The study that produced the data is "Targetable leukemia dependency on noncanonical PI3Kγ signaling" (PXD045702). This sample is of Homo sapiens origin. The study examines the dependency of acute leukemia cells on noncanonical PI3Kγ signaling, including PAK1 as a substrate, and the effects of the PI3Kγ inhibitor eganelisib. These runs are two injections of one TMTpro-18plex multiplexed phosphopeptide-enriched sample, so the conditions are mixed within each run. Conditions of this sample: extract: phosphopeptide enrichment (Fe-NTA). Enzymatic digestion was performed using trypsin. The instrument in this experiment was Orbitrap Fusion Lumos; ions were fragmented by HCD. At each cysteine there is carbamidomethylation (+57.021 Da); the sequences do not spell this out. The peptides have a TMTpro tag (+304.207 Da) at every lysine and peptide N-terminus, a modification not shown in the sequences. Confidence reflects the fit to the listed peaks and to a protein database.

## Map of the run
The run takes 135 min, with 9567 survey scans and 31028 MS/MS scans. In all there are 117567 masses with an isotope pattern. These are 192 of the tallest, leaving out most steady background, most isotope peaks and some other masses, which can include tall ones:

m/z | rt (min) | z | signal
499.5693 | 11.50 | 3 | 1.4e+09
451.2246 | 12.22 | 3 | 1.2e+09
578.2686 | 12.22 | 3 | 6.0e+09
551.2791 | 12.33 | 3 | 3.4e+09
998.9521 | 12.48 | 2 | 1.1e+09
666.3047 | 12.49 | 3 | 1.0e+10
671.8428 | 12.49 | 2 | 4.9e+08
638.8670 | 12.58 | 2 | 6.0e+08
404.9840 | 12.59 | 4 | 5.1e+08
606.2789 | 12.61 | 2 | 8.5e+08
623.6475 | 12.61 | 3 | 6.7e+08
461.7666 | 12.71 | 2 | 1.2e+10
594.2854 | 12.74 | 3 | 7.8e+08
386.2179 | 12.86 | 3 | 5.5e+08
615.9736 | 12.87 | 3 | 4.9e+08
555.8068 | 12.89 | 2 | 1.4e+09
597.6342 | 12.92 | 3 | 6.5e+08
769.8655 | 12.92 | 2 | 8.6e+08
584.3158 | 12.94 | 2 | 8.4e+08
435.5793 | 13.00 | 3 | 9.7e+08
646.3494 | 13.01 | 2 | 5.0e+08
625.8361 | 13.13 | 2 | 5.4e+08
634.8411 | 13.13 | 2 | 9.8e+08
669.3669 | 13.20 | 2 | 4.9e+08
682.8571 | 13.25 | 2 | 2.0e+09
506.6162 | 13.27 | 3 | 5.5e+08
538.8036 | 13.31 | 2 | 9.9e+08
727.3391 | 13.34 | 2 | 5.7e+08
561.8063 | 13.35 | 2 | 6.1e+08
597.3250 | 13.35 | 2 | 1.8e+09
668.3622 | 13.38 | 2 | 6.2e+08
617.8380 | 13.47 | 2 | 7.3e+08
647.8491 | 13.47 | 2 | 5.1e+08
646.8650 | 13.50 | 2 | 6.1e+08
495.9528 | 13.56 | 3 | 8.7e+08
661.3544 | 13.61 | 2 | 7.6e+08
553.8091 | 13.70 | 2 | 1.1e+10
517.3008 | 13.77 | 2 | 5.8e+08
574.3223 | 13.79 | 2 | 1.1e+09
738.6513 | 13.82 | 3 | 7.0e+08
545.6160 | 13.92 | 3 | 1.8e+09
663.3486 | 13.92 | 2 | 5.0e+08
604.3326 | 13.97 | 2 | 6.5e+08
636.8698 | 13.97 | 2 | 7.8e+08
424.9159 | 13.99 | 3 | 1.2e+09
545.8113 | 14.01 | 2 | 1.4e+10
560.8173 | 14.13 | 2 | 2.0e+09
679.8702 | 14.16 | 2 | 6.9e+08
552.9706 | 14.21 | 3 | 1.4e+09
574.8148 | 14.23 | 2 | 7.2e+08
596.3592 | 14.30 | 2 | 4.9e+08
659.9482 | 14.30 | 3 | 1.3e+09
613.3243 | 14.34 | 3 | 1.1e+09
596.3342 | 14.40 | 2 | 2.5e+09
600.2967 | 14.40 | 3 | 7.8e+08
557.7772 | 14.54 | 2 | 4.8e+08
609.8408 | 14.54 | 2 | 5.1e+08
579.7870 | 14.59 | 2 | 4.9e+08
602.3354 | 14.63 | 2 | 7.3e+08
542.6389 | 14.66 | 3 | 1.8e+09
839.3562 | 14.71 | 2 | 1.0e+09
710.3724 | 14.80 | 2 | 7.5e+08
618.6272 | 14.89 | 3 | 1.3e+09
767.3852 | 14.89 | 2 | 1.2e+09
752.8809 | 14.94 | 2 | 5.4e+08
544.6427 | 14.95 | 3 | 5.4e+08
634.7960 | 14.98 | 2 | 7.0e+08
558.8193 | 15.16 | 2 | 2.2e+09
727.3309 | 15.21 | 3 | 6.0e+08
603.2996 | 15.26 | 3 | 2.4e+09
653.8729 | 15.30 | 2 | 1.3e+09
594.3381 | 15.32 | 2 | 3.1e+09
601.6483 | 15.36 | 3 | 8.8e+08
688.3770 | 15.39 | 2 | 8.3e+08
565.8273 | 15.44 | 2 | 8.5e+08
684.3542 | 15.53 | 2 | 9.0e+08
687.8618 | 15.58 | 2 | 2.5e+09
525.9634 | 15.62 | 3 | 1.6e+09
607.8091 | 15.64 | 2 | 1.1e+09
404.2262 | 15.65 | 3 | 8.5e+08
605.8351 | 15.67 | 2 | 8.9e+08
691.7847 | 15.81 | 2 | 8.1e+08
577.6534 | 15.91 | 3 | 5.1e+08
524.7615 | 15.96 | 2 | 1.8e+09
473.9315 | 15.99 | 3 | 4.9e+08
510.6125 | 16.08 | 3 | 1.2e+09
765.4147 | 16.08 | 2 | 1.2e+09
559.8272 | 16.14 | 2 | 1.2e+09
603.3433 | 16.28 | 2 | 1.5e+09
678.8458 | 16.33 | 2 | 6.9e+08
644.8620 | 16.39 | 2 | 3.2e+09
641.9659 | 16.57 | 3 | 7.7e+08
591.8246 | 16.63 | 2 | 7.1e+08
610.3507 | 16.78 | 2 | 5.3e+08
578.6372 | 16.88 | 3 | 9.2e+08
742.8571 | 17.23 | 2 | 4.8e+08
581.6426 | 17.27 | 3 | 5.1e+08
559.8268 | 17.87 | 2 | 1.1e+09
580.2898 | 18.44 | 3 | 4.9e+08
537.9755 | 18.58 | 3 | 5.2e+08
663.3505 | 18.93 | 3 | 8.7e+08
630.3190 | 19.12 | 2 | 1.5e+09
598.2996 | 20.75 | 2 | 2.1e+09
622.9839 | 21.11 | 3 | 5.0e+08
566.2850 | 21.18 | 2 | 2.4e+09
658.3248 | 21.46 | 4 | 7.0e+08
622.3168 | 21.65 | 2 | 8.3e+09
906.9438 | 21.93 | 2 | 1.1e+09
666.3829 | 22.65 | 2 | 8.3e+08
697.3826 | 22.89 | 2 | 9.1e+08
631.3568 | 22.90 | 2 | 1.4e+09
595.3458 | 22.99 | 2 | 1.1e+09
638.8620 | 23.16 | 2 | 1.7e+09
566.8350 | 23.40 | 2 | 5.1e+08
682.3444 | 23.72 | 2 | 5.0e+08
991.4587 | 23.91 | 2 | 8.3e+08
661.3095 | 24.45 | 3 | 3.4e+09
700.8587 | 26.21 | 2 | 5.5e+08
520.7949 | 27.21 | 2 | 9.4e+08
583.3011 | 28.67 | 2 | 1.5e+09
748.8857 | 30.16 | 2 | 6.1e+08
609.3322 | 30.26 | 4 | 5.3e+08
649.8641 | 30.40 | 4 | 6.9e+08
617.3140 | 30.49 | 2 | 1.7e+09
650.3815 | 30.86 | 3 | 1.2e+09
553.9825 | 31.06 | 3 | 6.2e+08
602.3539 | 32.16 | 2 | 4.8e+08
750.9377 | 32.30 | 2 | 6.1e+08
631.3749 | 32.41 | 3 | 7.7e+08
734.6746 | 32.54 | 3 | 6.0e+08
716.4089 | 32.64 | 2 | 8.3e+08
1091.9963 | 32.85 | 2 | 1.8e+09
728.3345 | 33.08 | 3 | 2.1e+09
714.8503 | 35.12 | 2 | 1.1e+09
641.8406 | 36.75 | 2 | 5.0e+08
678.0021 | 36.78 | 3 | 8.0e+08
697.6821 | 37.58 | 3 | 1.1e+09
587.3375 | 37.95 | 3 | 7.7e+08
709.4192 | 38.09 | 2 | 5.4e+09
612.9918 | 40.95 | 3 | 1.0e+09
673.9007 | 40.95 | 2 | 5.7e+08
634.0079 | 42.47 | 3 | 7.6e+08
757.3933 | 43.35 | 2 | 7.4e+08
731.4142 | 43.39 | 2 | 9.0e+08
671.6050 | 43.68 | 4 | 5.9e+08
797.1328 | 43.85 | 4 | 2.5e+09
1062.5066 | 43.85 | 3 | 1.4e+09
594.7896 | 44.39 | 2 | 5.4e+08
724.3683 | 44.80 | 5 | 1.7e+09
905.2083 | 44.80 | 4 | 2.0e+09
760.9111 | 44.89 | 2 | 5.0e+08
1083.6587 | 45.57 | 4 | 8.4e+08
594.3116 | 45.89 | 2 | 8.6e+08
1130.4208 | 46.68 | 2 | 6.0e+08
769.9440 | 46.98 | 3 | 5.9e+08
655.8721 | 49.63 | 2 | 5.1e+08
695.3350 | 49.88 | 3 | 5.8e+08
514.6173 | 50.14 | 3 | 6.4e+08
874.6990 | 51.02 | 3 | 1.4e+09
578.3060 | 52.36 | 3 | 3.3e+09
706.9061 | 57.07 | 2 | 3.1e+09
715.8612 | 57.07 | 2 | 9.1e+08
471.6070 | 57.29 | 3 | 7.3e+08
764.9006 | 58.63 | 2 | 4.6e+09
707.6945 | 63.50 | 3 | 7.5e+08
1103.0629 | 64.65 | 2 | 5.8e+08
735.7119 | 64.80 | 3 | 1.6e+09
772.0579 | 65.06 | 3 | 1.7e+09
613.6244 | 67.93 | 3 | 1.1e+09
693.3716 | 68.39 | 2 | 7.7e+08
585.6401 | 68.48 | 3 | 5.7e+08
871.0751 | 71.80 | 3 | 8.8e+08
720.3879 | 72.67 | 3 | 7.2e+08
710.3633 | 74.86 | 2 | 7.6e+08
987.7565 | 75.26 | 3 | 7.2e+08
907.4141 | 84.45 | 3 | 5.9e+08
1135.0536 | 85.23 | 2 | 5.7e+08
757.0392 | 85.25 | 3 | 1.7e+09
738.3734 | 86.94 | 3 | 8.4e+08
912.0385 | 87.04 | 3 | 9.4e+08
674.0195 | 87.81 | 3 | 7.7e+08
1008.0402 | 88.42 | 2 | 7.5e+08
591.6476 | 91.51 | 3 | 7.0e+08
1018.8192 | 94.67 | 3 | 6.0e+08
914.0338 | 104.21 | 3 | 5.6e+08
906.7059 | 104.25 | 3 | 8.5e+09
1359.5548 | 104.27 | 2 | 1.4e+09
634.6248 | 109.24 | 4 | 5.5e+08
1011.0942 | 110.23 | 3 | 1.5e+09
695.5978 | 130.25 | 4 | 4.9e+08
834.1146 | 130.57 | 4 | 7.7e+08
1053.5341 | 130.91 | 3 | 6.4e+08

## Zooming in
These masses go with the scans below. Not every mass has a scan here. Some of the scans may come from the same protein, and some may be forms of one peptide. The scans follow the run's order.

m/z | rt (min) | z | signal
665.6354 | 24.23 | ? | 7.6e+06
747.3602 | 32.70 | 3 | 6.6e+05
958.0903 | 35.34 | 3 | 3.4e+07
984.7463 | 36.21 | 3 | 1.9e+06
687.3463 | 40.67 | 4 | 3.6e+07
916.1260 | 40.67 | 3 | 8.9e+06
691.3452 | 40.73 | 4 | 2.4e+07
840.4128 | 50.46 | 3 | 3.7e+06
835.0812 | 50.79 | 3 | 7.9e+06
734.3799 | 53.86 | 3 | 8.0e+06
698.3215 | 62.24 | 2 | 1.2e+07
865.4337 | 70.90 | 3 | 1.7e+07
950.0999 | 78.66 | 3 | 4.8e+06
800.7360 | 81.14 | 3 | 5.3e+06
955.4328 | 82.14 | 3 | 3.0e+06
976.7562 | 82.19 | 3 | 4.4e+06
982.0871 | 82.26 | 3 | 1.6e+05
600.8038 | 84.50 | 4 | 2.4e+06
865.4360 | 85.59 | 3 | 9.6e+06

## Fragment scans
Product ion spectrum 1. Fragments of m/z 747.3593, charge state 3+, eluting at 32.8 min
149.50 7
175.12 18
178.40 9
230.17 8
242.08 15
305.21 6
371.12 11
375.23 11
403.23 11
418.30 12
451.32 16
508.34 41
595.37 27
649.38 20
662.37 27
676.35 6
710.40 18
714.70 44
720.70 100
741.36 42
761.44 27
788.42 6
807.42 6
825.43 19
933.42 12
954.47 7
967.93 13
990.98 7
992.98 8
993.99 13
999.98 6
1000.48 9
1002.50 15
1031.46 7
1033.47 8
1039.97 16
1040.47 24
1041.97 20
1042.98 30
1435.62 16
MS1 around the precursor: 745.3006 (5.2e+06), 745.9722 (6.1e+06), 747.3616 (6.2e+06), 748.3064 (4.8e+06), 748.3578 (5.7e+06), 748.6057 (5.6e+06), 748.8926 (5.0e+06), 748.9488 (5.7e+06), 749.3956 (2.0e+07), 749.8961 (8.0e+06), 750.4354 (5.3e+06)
Fragment annotation: 175.12 (y1) | 305.21 (whole tag) | 375.23 (y3) | 403.23 (b4²⁺) | 714.70 (p-H3PO4³⁺) | 741.36 (p-H2O³⁺) | 788.42 (b4-NH3) | 933.42 (b13²⁺) | 967.93 (b14-H2O²⁺) | 1435.62 (y12)
Possible peptides:
  SQERPGNFY(+79.97)VSSESIR, weak
Source protein: Phosphoinositide 3-kinase adapter protein 1 (PIK3AP1, Q6ZUJ8), if the peptide is right

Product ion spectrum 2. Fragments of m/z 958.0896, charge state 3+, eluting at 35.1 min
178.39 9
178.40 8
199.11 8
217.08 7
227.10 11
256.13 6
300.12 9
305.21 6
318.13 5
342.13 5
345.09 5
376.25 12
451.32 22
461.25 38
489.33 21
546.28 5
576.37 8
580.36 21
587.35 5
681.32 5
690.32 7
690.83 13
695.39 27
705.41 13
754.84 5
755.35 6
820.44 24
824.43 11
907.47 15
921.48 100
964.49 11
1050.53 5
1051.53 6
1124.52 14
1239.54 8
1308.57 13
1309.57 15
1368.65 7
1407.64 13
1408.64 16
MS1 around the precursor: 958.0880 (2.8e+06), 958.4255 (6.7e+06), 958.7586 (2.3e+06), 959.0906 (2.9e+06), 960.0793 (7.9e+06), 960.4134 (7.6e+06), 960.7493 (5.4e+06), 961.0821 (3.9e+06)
Fragment annotation: 199.11 (int. EP-CO) | 217.08 (int. SE) | 227.10 (int. EP) | 300.12 (int. TDT-H2O) | 305.21 (whole tag) | 318.13 (int. TDT) | 342.13 (int. PED) | 376.25 (b1) | 451.32 (y1) | 461.25 (y5²⁺) | 489.33 (b2) | 576.37 (b3) | 580.36 (y2) | 695.39 (y3) | 705.41 (b4) | 820.44 (b5) | 824.43 (y4) | 907.47 (b6) | 921.48 (y5) | 964.49 (b7) | 1050.53 (y6) | 1051.53 (y6+i) | 1124.52 (b8) | 1239.54 (b9) | 1308.57 (b10-H3PO4) | 1309.57 (b10-H3PO4+i) | 1407.64 (b11-H3PO4) | 1408.64 (b11-H3PO4+i)
Possible peptides:
  AISEDSGCDS(+79.97)VTDTEPEDEK, moderate
  AISEDSGCDSVT(+79.97)DTEPEDEK, very weak
Source protein: Phosphoinositide 3-kinase adapter protein 1 (PIK3AP1, Q6ZUJ8)

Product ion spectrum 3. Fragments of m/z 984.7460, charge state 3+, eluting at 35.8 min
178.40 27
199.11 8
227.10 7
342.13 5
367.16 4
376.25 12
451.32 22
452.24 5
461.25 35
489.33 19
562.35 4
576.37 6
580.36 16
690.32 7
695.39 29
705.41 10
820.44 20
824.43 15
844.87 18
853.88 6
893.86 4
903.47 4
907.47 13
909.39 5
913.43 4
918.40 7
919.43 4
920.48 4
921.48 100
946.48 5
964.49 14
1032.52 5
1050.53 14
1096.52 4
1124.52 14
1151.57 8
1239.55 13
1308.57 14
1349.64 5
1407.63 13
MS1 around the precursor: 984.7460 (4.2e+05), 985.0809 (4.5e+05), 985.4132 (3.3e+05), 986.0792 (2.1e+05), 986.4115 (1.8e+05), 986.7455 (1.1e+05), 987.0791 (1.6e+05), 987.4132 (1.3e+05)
Fragment annotation: 199.11 (int. EP-CO) | 227.10 (int. EP) | 342.13 (int. PED) | 376.25 (b1) | 451.32 (y1) | 452.24 (y5-H2O²⁺) | 461.25 (y5²⁺) | 489.33 (b2) | 562.35 (y2-H2O) | 576.37 (b3) | 580.36 (y2) | 695.39 (y3) | 705.41 (b4) | 820.44 (b5) | 824.43 (y4) | 903.47 (y5-H2O) | 907.47 (b6) | 921.48 (y5) | 946.48 (b7-H2O) | 964.49 (b7) | 1032.52 (y6-H2O) | 1050.53 (y6) | 1096.52 (a8) | 1124.52 (b8) | 1151.57 (y7) | 1239.55 (b9) | 1308.57 (b10-H3PO4) | 1349.64 (y9-H3PO4) | 1407.63 (b11-H3PO4)
Possible peptides:
  AISEDSGCDS(+79.97)VT(+79.97)DTEPEDEK, strong
Source protein: Phosphoinositide 3-kinase adapter protein 1 (PIK3AP1, Q6ZUJ8)

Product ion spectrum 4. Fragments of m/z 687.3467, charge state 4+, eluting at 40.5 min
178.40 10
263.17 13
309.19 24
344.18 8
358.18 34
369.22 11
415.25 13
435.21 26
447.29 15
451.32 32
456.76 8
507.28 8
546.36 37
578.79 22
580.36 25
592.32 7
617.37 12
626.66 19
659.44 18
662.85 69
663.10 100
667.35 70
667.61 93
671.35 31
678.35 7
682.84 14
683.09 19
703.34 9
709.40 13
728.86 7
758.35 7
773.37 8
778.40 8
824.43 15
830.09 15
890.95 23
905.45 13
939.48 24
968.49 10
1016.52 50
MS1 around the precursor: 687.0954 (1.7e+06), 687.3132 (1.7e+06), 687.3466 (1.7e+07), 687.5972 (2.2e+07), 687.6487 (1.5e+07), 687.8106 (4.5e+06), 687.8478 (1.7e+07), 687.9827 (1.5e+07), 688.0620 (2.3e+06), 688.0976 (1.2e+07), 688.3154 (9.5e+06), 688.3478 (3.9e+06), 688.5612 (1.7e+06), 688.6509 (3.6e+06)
Fragment annotation: 263.17 (y4²⁺) | 309.19 (b3-H3PO4²⁺) | 358.18 (b3²⁺) | 369.22 (y3) | 435.21 (b5²⁺) | 592.32 (y10²⁺) | 617.37 (b3-H3PO4) | 626.66 (y17³⁺) | 662.85 (p-H3PO4⁴⁺) | 663.10 (p-H3PO4⁴⁺+i) | 671.35 (y12²⁺) | 682.84 (p-H2O⁴⁺) | 683.09 (p-NH3⁴⁺) | 703.34 (b10²⁺) | 728.86 (y13²⁺) | 773.37 (b12-H2O²⁺) | 778.40 (y14²⁺) | 890.95 (y16²⁺) | 939.48 (y17²⁺) | 968.49 (y8-NH3) | 1016.52 (y19²⁺)
Possible peptides:
  SRS(+79.97)PGPPQVDGTPTMSLERPPR, strong
Source protein: Phosphoinositide 3-kinase adapter protein 1 (PIK3AP1, Q6ZUJ8)

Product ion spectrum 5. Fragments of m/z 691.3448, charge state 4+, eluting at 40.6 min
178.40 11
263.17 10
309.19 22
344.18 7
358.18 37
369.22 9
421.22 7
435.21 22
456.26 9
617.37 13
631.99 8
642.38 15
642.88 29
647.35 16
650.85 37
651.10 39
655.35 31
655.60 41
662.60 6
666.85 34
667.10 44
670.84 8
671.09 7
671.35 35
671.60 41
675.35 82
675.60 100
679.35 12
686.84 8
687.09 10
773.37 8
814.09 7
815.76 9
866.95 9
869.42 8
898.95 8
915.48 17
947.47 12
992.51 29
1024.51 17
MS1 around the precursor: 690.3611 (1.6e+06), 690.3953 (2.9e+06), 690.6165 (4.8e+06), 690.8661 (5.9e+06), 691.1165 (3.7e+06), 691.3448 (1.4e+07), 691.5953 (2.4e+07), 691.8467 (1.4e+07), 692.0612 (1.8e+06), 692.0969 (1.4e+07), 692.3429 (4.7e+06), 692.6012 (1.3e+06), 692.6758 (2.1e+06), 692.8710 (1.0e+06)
Relative to scan 4, the neutral mass is about 15.99 Da heavier. Shared peaks include that scan's b3²⁺, b5²⁺, y3 and y4²⁺. Moved by the same mass, divided by the ion's charge: scan 4's y12²⁺ to 679.35, y16²⁺ to 898.95, y17²⁺ to 947.47, y17³⁺ to 631.99, y19²⁺ to 1024.51.
Fragment annotation: 263.17 (y4²⁺) | 309.19 (b3-H3PO4²⁺) | 358.18 (b3²⁺) | 369.22 (y3) | 435.21 (b5²⁺) | 617.37 (b3-H3PO4) | 631.99 (y17³⁺) | 647.35 (y12-CH4SO²⁺) | 666.85 (p-H3PO4⁴⁺) | 667.10 (p-H3PO4⁴⁺+i) | 675.35 (p-CH4SO⁴⁺) | 675.60 (p-CH4SO⁴⁺+i) | 679.35 (y12²⁺) | 686.84 (p-H2O⁴⁺) | 687.09 (p-NH3⁴⁺) | 773.37 (b12-H2O²⁺) | 866.95 (y16-CH4SO²⁺) | 869.42 (b5) | 898.95 (y16²⁺) | 915.48 (y17-CH4SO²⁺) | 947.47 (y17²⁺) | 992.51 (y19-CH4SO²⁺) | 1024.51 (y19²⁺)
Possible peptides:
  SRS(+79.97)PGPPQVDGTPTM(+15.99)SLERPPR, strong
Source protein: Phosphoinositide 3-kinase adapter protein 1 (PIK3AP1, Q6ZUJ8)

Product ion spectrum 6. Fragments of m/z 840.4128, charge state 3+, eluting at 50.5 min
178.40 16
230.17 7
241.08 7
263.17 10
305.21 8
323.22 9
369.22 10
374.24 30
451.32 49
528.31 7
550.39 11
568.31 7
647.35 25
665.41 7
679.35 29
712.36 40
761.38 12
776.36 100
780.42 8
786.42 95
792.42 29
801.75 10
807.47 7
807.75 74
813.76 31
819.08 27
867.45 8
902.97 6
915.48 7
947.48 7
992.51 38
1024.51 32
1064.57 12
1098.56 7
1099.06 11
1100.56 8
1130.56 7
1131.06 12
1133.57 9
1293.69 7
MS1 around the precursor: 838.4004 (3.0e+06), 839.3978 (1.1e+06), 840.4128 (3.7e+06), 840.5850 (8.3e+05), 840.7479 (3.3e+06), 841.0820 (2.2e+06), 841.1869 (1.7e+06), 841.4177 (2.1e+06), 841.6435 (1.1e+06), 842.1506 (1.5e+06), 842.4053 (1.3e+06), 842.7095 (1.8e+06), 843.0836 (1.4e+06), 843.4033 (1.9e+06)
Compared with scan 5, the neutral mass is about 243.13 Da lighter. Shared peaks include that scan's y3, y4²⁺, y12²⁺, y17²⁺ and y19²⁺.
Fragment annotation: 263.17 (y4²⁺) | 305.21 (whole tag) | 369.22 (y3) | 528.31 (b3-H3PO4) | 647.35 (y12-CH4SO²⁺) | 679.35 (y12²⁺) | 807.75 (p-H3PO4³⁺) | 819.08 (p-CH4SO³⁺) | 915.48 (y17-CH4SO²⁺) | 947.48 (y17²⁺) | 992.51 (y19-CH4SO²⁺) | 1024.51 (y19²⁺) | 1064.57 (b8-H3PO4) | 1293.69 (y12-CH4SO)
Possible peptides:
  S(+79.97)PGPPQVDGTPTM(+15.99)SLERPPR, strong
Source protein: Phosphoinositide 3-kinase adapter protein 1 (PIK3AP1, Q6ZUJ8)

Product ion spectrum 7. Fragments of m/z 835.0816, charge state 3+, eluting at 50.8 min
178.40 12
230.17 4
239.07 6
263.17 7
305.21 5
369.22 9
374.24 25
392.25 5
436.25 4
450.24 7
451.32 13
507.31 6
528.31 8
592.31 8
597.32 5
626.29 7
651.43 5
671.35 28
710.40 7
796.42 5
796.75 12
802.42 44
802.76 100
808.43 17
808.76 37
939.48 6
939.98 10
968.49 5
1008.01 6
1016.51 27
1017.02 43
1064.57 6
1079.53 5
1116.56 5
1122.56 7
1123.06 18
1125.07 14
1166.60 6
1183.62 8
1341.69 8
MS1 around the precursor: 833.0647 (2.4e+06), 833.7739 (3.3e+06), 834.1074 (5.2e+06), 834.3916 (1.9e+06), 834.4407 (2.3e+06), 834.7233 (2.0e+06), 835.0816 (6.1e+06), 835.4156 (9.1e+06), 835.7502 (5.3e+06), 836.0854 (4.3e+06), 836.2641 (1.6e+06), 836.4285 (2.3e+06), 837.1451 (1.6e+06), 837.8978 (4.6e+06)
Relative to scan 6, this peptide measures about 15.99 Da lighter. Recurring here: that scan's y3 and y4²⁺. Shifted by that mass, divided by the ion's charge: that scan's y12²⁺ to 671.35, y17²⁺ to 939.48, y19²⁺ to 1016.51.
Fragment annotation: 263.17 (y4²⁺) | 305.21 (whole tag) | 369.22 (y3) | 528.31 (b3-H3PO4) | 592.31 (y10²⁺) | 626.29 (b3) | 671.35 (y12²⁺) | 802.42 (p-H3PO4³⁺) | 802.76 (p-H3PO4³⁺+i) | 939.48 (y17²⁺) | 939.98 (y17²⁺+i) | 968.49 (y8-NH3) | 1008.01 (y19-NH3²⁺) | 1016.51 (y19²⁺) | 1017.02 (y19²⁺+i) | 1064.57 (b8-H3PO4) | 1166.60 (y10-NH3) | 1183.62 (y10) | 1341.69 (y12)
Possible peptides:
  S(+79.97)PGPPQVDGTPTMSLERPPR, strong
Source protein: Phosphoinositide 3-kinase adapter protein 1 (PIK3AP1, Q6ZUJ8)

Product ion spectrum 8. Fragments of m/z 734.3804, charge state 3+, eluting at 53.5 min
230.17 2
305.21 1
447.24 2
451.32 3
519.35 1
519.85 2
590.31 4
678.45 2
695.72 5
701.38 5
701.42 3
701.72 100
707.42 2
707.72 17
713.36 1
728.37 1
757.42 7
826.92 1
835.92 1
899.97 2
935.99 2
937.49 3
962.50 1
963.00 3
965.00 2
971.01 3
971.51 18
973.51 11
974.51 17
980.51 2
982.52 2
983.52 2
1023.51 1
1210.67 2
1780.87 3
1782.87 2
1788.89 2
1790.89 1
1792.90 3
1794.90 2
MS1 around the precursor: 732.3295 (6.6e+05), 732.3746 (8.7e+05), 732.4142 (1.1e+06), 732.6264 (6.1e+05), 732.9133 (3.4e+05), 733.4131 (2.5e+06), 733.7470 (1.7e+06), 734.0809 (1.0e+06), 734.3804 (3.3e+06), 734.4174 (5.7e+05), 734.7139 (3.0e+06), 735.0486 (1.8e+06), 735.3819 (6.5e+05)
Fragment annotation: 305.21 (whole tag) | 447.24 (b5-H3PO4²⁺) | 451.32 (y1) | 590.31 (b3-H3PO4) | 678.45 (y3) | 701.72 (p-H3PO4³⁺) | 713.36 (b9-H3PO4²⁺) | 728.37 (p-H2O³⁺) | 757.42 (y9²⁺) | 826.92 (b11-H3PO4²⁺) | 1210.67 (y7)
Possible peptides:
  SES(+79.97)FRFQQENLK, weak
  S(+79.97)ESFRFQQENLK, very weak
Source protein: Phosphoinositide 3-kinase adapter protein 1 (PIK3AP1, Q6ZUJ8)

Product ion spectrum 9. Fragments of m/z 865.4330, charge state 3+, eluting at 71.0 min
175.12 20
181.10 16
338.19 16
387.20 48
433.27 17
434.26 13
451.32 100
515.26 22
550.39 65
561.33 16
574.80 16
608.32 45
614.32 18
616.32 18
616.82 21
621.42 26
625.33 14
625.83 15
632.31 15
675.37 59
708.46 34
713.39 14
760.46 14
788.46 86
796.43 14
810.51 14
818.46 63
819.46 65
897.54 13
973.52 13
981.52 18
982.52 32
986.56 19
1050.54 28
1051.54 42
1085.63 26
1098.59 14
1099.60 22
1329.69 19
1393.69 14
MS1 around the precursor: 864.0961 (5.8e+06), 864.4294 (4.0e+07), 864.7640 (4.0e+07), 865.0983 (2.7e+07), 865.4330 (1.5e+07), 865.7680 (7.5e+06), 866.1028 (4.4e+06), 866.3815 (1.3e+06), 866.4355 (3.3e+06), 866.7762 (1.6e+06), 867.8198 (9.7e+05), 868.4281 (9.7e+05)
Fragment annotation: 175.12 (y1) | 387.20 (y3) | 433.27 (b1) | 515.26 (y4) | 561.33 (b2) | 614.32 (y5) | 675.37 (b3) | 713.39 (y6) | 760.46 (a4) | 788.46 (b4) | 796.43 (y7-CH4SO) | 973.52 (y8) | 986.56 (b6) | 1085.63 (b7)
Possible peptides:
  QQNLPTVTS(+79.97)PGNLM(+15.99)VVQPDR, strong
  QQNLPTVT(+79.97)SPGNLM(+15.99)VVQPDR, very weak
Source protein: Phosphoinositide 3-kinase adapter protein 1 (PIK3AP1, Q6ZUJ8)

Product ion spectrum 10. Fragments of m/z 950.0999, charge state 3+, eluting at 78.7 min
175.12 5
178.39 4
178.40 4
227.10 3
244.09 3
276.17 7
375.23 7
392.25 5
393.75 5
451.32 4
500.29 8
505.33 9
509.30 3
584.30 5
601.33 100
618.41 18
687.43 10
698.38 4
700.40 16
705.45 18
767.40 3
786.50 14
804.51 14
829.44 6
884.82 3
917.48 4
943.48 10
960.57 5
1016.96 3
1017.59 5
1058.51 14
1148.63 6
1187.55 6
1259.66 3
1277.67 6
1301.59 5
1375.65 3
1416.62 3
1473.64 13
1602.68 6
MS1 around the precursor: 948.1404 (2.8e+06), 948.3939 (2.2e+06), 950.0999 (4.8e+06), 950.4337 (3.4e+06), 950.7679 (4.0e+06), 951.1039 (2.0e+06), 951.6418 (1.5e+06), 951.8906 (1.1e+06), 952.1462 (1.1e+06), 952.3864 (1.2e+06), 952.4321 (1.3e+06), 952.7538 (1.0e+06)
Fragment annotation: 175.12 (y1) | 227.10 (int. PE) | 244.09 (int. NE) | 276.17 (y2) | 375.23 (y3) | 392.25 (b1) | 505.33 (b2) | 584.30 (y5-NH3) | 601.33 (y5) | 618.41 (b3) | 687.43 (b4-H2O) | 700.40 (y6) | 705.45 (b4) | 786.50 (b5-H2O) | 804.51 (b5) | 829.44 (y7) | 943.48 (y8) | 960.57 (b7-H3PO4) | 1017.59 (b8-H3PO4) | 1058.51 (y9) | 1148.63 (b9-H3PO4) | 1187.55 (y10) | 1277.67 (b10-H3PO4) | 1301.59 (y11) | 1375.65 (b10) | 1416.62 (y12) | 1473.64 (y13) | 1602.68 (y14)
Possible peptides:
  SLLSVSS(+79.97)GMEGDNEDNEVPEVTR, weak
  SLLSVS(+79.97)SGMEGDNEDNEVPEVTR, weak
Source protein: Phosphoinositide 3-kinase adapter protein 1 (PIK3AP1, Q6ZUJ8)

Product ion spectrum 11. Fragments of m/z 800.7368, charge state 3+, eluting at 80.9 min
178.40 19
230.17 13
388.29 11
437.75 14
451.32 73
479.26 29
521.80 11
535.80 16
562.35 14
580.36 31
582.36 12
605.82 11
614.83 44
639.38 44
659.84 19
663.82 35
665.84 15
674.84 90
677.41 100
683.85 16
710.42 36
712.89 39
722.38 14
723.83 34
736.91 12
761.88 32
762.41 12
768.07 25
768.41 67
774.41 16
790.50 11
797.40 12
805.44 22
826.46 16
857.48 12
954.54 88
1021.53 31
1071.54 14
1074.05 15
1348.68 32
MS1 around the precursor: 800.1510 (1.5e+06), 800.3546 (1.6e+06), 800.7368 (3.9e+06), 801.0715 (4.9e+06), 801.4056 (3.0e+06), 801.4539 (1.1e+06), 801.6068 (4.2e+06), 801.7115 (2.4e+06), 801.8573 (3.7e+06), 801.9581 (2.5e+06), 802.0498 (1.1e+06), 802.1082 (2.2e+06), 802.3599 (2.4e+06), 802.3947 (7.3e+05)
Fragment annotation: 451.32 (y1) | 479.26 (b6-H3PO4²⁺) | 535.80 (b7-H3PO4²⁺) | 582.36 (y2) | 639.38 (y3) | 674.84 (b9-H3PO4²⁺) | 710.42 (y4) | 723.83 (b9²⁺) | 768.07 (p-H3PO4³⁺) | 768.41 (p-H3PO4³⁺+i) | 857.48 (y5) | 954.54 (y6) | 1348.68 (b9-H3PO4)
Possible peptides:
  DRPQSS(+79.97)IYDPFAGMK, moderate
  DRPQS(+79.97)SIYDPFAGMK, very weak
Source protein: Phosphoinositide 3-kinase adapter protein 1 (PIK3AP1, Q6ZUJ8)

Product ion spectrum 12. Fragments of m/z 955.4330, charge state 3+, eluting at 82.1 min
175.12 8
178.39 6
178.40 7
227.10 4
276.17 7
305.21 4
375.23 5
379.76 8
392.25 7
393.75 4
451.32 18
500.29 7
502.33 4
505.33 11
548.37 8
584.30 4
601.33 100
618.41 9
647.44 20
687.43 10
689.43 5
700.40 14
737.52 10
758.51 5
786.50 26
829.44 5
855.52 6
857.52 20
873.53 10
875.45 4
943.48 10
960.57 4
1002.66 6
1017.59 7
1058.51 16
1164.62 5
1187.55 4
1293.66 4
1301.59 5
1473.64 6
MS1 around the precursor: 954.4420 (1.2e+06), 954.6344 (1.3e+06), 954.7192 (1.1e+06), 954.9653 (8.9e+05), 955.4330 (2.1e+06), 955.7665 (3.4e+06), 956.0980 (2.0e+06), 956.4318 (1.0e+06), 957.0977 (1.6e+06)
Fragment annotation: 175.12 (y1) | 227.10 (int. PE) | 276.17 (y2) | 305.21 (whole tag) | 375.23 (y3) | 392.25 (b1) | 505.33 (b2) | 584.30 (y5-NH3) | 601.33 (y5) | 618.41 (b3) | 687.43 (b4-H3PO4) | 700.40 (y6) | 786.50 (b5-H3PO4) | 829.44 (y7) | 873.53 (b6-H3PO4) | 943.48 (y8) | 960.57 (b7-H3PO4) | 1017.59 (b8-H3PO4) | 1058.51 (y9) | 1164.62 (b9-H3PO4) | 1187.55 (y10) | 1293.66 (b10-H3PO4) | 1301.59 (y11) | 1473.64 (y13)
Possible peptides:
  SLLS(+79.97)VSSGM(+15.99)EGDNEDNEVPEVTR, moderate
  SLLSVS(+79.97)SGM(+15.99)EGDNEDNEVPEVTR, very weak
  SLLSVSS(+79.97)GM(+15.99)EGDNEDNEVPEVTR, very weak
Source protein: Phosphoinositide 3-kinase adapter protein 1 (PIK3AP1, Q6ZUJ8)

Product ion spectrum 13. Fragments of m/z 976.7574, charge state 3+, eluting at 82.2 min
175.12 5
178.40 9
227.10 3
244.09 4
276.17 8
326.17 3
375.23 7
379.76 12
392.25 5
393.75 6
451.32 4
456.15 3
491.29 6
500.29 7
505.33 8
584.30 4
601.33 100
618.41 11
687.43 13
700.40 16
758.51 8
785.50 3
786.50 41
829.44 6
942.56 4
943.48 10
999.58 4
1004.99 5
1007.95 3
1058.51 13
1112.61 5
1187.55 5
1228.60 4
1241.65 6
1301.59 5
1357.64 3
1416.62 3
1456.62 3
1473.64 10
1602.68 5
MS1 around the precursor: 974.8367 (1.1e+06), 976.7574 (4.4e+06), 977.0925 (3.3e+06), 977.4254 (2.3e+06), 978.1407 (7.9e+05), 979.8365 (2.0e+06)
Fragment annotation: 175.12 (y1) | 227.10 (int. PE) | 244.09 (int. NE) | 276.17 (y2) | 326.17 (int. EVP) | 375.23 (y3) | 392.25 (b1) | 505.33 (b2) | 584.30 (y5-NH3) | 601.33 (y5) | 618.41 (b3) | 687.43 (b4-H3PO4) | 700.40 (y6) | 786.50 (b5-H3PO4) | 829.44 (y7) | 943.48 (y8) | 1058.51 (y9) | 1187.55 (y10) | 1228.60 (b9-H3PO4) | 1301.59 (y11) | 1357.64 (b10-H3PO4) | 1416.62 (y12) | 1456.62 (y13-NH3) | 1473.64 (y13) | 1602.68 (y14)
Possible peptides:
  SLLS(+79.97)VSS(+79.97)GMEGDNEDNEVPEVTR, moderate
  SLLS(+79.97)VS(+79.97)SGMEGDNEDNEVPEVTR, very weak
Source protein: Phosphoinositide 3-kinase adapter protein 1 (PIK3AP1, Q6ZUJ8)

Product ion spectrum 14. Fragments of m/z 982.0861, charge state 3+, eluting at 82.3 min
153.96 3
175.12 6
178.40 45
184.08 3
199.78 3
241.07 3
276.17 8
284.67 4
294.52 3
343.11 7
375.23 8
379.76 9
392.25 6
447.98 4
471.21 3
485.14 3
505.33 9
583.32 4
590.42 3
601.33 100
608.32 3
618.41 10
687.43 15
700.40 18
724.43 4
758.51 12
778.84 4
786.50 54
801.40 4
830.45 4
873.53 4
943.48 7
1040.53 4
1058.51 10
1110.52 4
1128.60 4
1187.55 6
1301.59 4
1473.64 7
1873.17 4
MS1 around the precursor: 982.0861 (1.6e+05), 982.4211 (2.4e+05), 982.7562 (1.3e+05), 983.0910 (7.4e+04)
Fragment annotation: 175.12 (y1) | 276.17 (y2) | 375.23 (y3) | 392.25 (b1) | 505.33 (b2) | 583.32 (y5-H2O) | 590.42 (a3) | 601.33 (y5) | 618.41 (b3) | 687.43 (b4-H3PO4) | 700.40 (y6) | 786.50 (b5-H3PO4) | 873.53 (b6-H3PO4) | 943.48 (y8) | 1040.53 (b7-H3PO4) | 1058.51 (y9) | 1187.55 (y10) | 1301.59 (y11) | 1473.64 (y13)
Possible peptides:
  SLLS(+79.97)VSS(+79.97)GM(+15.99)EGDNEDNEVPEVTR, strong
  SLLSVS(+79.97)S(+79.97)GM(+15.99)EGDNEDNEVPEVTR, very weak
Source protein: Phosphoinositide 3-kinase adapter protein 1 (PIK3AP1, Q6ZUJ8)

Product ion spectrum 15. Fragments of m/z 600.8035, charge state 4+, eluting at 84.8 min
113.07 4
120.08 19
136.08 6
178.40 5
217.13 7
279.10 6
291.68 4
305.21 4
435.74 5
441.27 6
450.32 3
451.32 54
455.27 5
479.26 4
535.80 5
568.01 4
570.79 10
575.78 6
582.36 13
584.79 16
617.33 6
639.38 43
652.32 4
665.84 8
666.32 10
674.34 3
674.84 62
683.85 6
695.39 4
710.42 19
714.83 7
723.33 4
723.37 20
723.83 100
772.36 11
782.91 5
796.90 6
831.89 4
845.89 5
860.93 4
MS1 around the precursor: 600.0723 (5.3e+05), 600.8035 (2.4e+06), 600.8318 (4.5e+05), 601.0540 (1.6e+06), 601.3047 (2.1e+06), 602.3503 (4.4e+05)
Fragment annotation: 120.08 (imm. F) | 136.08 (imm. Y) | 279.10 (int. YD) | 291.68 (y2²⁺) | 305.21 (whole tag) | 435.74 (b5-H3PO4²⁺) | 451.32 (y1) | 479.26 (b6-H3PO4²⁺) | 535.80 (b7-H3PO4²⁺) | 575.78 (b7-H2O²⁺) | 582.36 (y2) | 584.79 (b7²⁺) | 617.33 (b8-H3PO4²⁺) | 639.38 (y3) | 666.32 (b8²⁺) | 674.84 (b9-H3PO4²⁺) | 710.42 (y4) | 714.83 (b9-H2O²⁺) | 723.37 (b10-H3PO4²⁺) | 723.83 (b9²⁺) | 772.36 (b10²⁺) | 796.90 (b11-H3PO4²⁺) | 845.89 (b11²⁺) | 860.93 (b13-H3PO4²⁺)
Possible peptides:
  DRPQS(+79.97)SIYDPFAGMK, strong
  DRPQSS(+79.97)IYDPFAGMK, very weak
Source protein: Phosphoinositide 3-kinase adapter protein 1 (PIK3AP1, Q6ZUJ8)

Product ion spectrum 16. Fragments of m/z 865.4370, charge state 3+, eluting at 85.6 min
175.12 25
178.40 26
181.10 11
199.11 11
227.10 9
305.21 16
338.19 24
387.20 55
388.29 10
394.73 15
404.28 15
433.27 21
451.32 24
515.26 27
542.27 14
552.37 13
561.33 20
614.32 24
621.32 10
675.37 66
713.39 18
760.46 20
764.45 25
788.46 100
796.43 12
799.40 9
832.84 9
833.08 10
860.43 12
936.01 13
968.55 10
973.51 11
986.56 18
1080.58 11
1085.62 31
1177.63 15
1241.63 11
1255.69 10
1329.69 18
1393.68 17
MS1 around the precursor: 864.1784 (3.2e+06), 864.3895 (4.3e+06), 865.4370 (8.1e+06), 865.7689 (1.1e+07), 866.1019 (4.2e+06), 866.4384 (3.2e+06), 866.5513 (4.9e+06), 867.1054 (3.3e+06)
Same precursor as scan 9, but 15 min later. Shared peaks include that scan's b6, b7, y1, y3, y4, y5, y6 and y8.
Fragment annotation: 175.12 (y1) | 181.10 (int. PT-H2O) | 199.11 (int. PT) | 305.21 (whole tag) | 387.20 (y3) | 433.27 (b1) | 515.26 (y4) | 561.33 (b2) | 614.32 (y5) | 621.32 (y11²⁺) | 675.37 (b3) | 713.39 (y6) | 760.46 (a4) | 788.46 (b4) | 796.43 (y7-CH4SO) | 860.43 (y7) | 968.55 (b6-H2O) | 973.51 (y8) | 986.56 (b6) | 1080.58 (y10-CH4SO) | 1085.62 (b7) | 1177.63 (y11-CH4SO) | 1241.63 (y11) | 1255.69 (b9-H3PO4)
Possible peptides:
  QQNLPTVTS(+79.97)PGNLM(+15.99)VVQPDR, strong
  QQNLPTVT(+79.97)SPGNLM(+15.99)VVQPDR, very weak
Source protein: Phosphoinositide 3-kinase adapter protein 1 (PIK3AP1, Q6ZUJ8)

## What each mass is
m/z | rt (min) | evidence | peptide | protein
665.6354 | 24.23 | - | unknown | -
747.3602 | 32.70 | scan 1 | SQERPGNFY(+79.97)VSSESIR (uncertain) | PIK3AP1, if the peptide is right
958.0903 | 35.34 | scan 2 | AISEDSGCDS(+79.97)VTDTEPEDEK (site uncertain) | PIK3AP1
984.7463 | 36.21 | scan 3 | AISEDSGCDS(+79.97)VT(+79.97)DTEPEDEK | PIK3AP1
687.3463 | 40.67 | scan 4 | SRS(+79.97)PGPPQVDGTPTMSLERPPR | PIK3AP1
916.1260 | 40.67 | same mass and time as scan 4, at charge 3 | SRS(+79.97)PGPPQVDGTPTMSLERPPR | PIK3AP1
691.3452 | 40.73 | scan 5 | SRS(+79.97)PGPPQVDGTPTM(+15.99)SLERPPR | PIK3AP1
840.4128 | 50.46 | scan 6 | S(+79.97)PGPPQVDGTPTM(+15.99)SLERPPR | PIK3AP1
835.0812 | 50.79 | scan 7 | S(+79.97)PGPPQVDGTPTMSLERPPR | PIK3AP1
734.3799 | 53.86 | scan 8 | SES(+79.97)FRFQQENLK (site uncertain) | PIK3AP1
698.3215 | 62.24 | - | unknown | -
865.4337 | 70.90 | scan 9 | QQNLPTVTS(+79.97)PGNLM(+15.99)VVQPDR (site uncertain) | PIK3AP1
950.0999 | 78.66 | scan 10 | SLLSVSS(+79.97)GMEGDNEDNEVPEVTR (site uncertain) | PIK3AP1
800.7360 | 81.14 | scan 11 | DRPQSS(+79.97)IYDPFAGMK (site uncertain) | PIK3AP1
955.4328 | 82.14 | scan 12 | SLLS(+79.97)VSSGM(+15.99)EGDNEDNEVPEVTR (site uncertain) | PIK3AP1
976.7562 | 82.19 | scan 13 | SLLS(+79.97)VSS(+79.97)GMEGDNEDNEVPEVTR (site uncertain) | PIK3AP1
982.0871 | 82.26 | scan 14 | SLLS(+79.97)VSS(+79.97)GM(+15.99)EGDNEDNEVPEVTR (site uncertain) | PIK3AP1
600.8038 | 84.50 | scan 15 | DRPQS(+79.97)SIYDPFAGMK (site uncertain) | PIK3AP1
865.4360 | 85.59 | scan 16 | QQNLPTVTS(+79.97)PGNLM(+15.99)VVQPDR (site uncertain) | PIK3AP1

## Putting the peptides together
- Scans 2, 3, 4, 5, 6, 7, 8, 9, 10, 11, 12, 13, 14, 15 and 16: 7 peptides of Phosphoinositide 3-kinase adapter protein 1 (PIK3AP1, Q6ZUJ8). These scans cover residues 140-159, 166-185, 587-601, 640-651 and 734-778 of its 805 residues. Scan 1 may belong here too.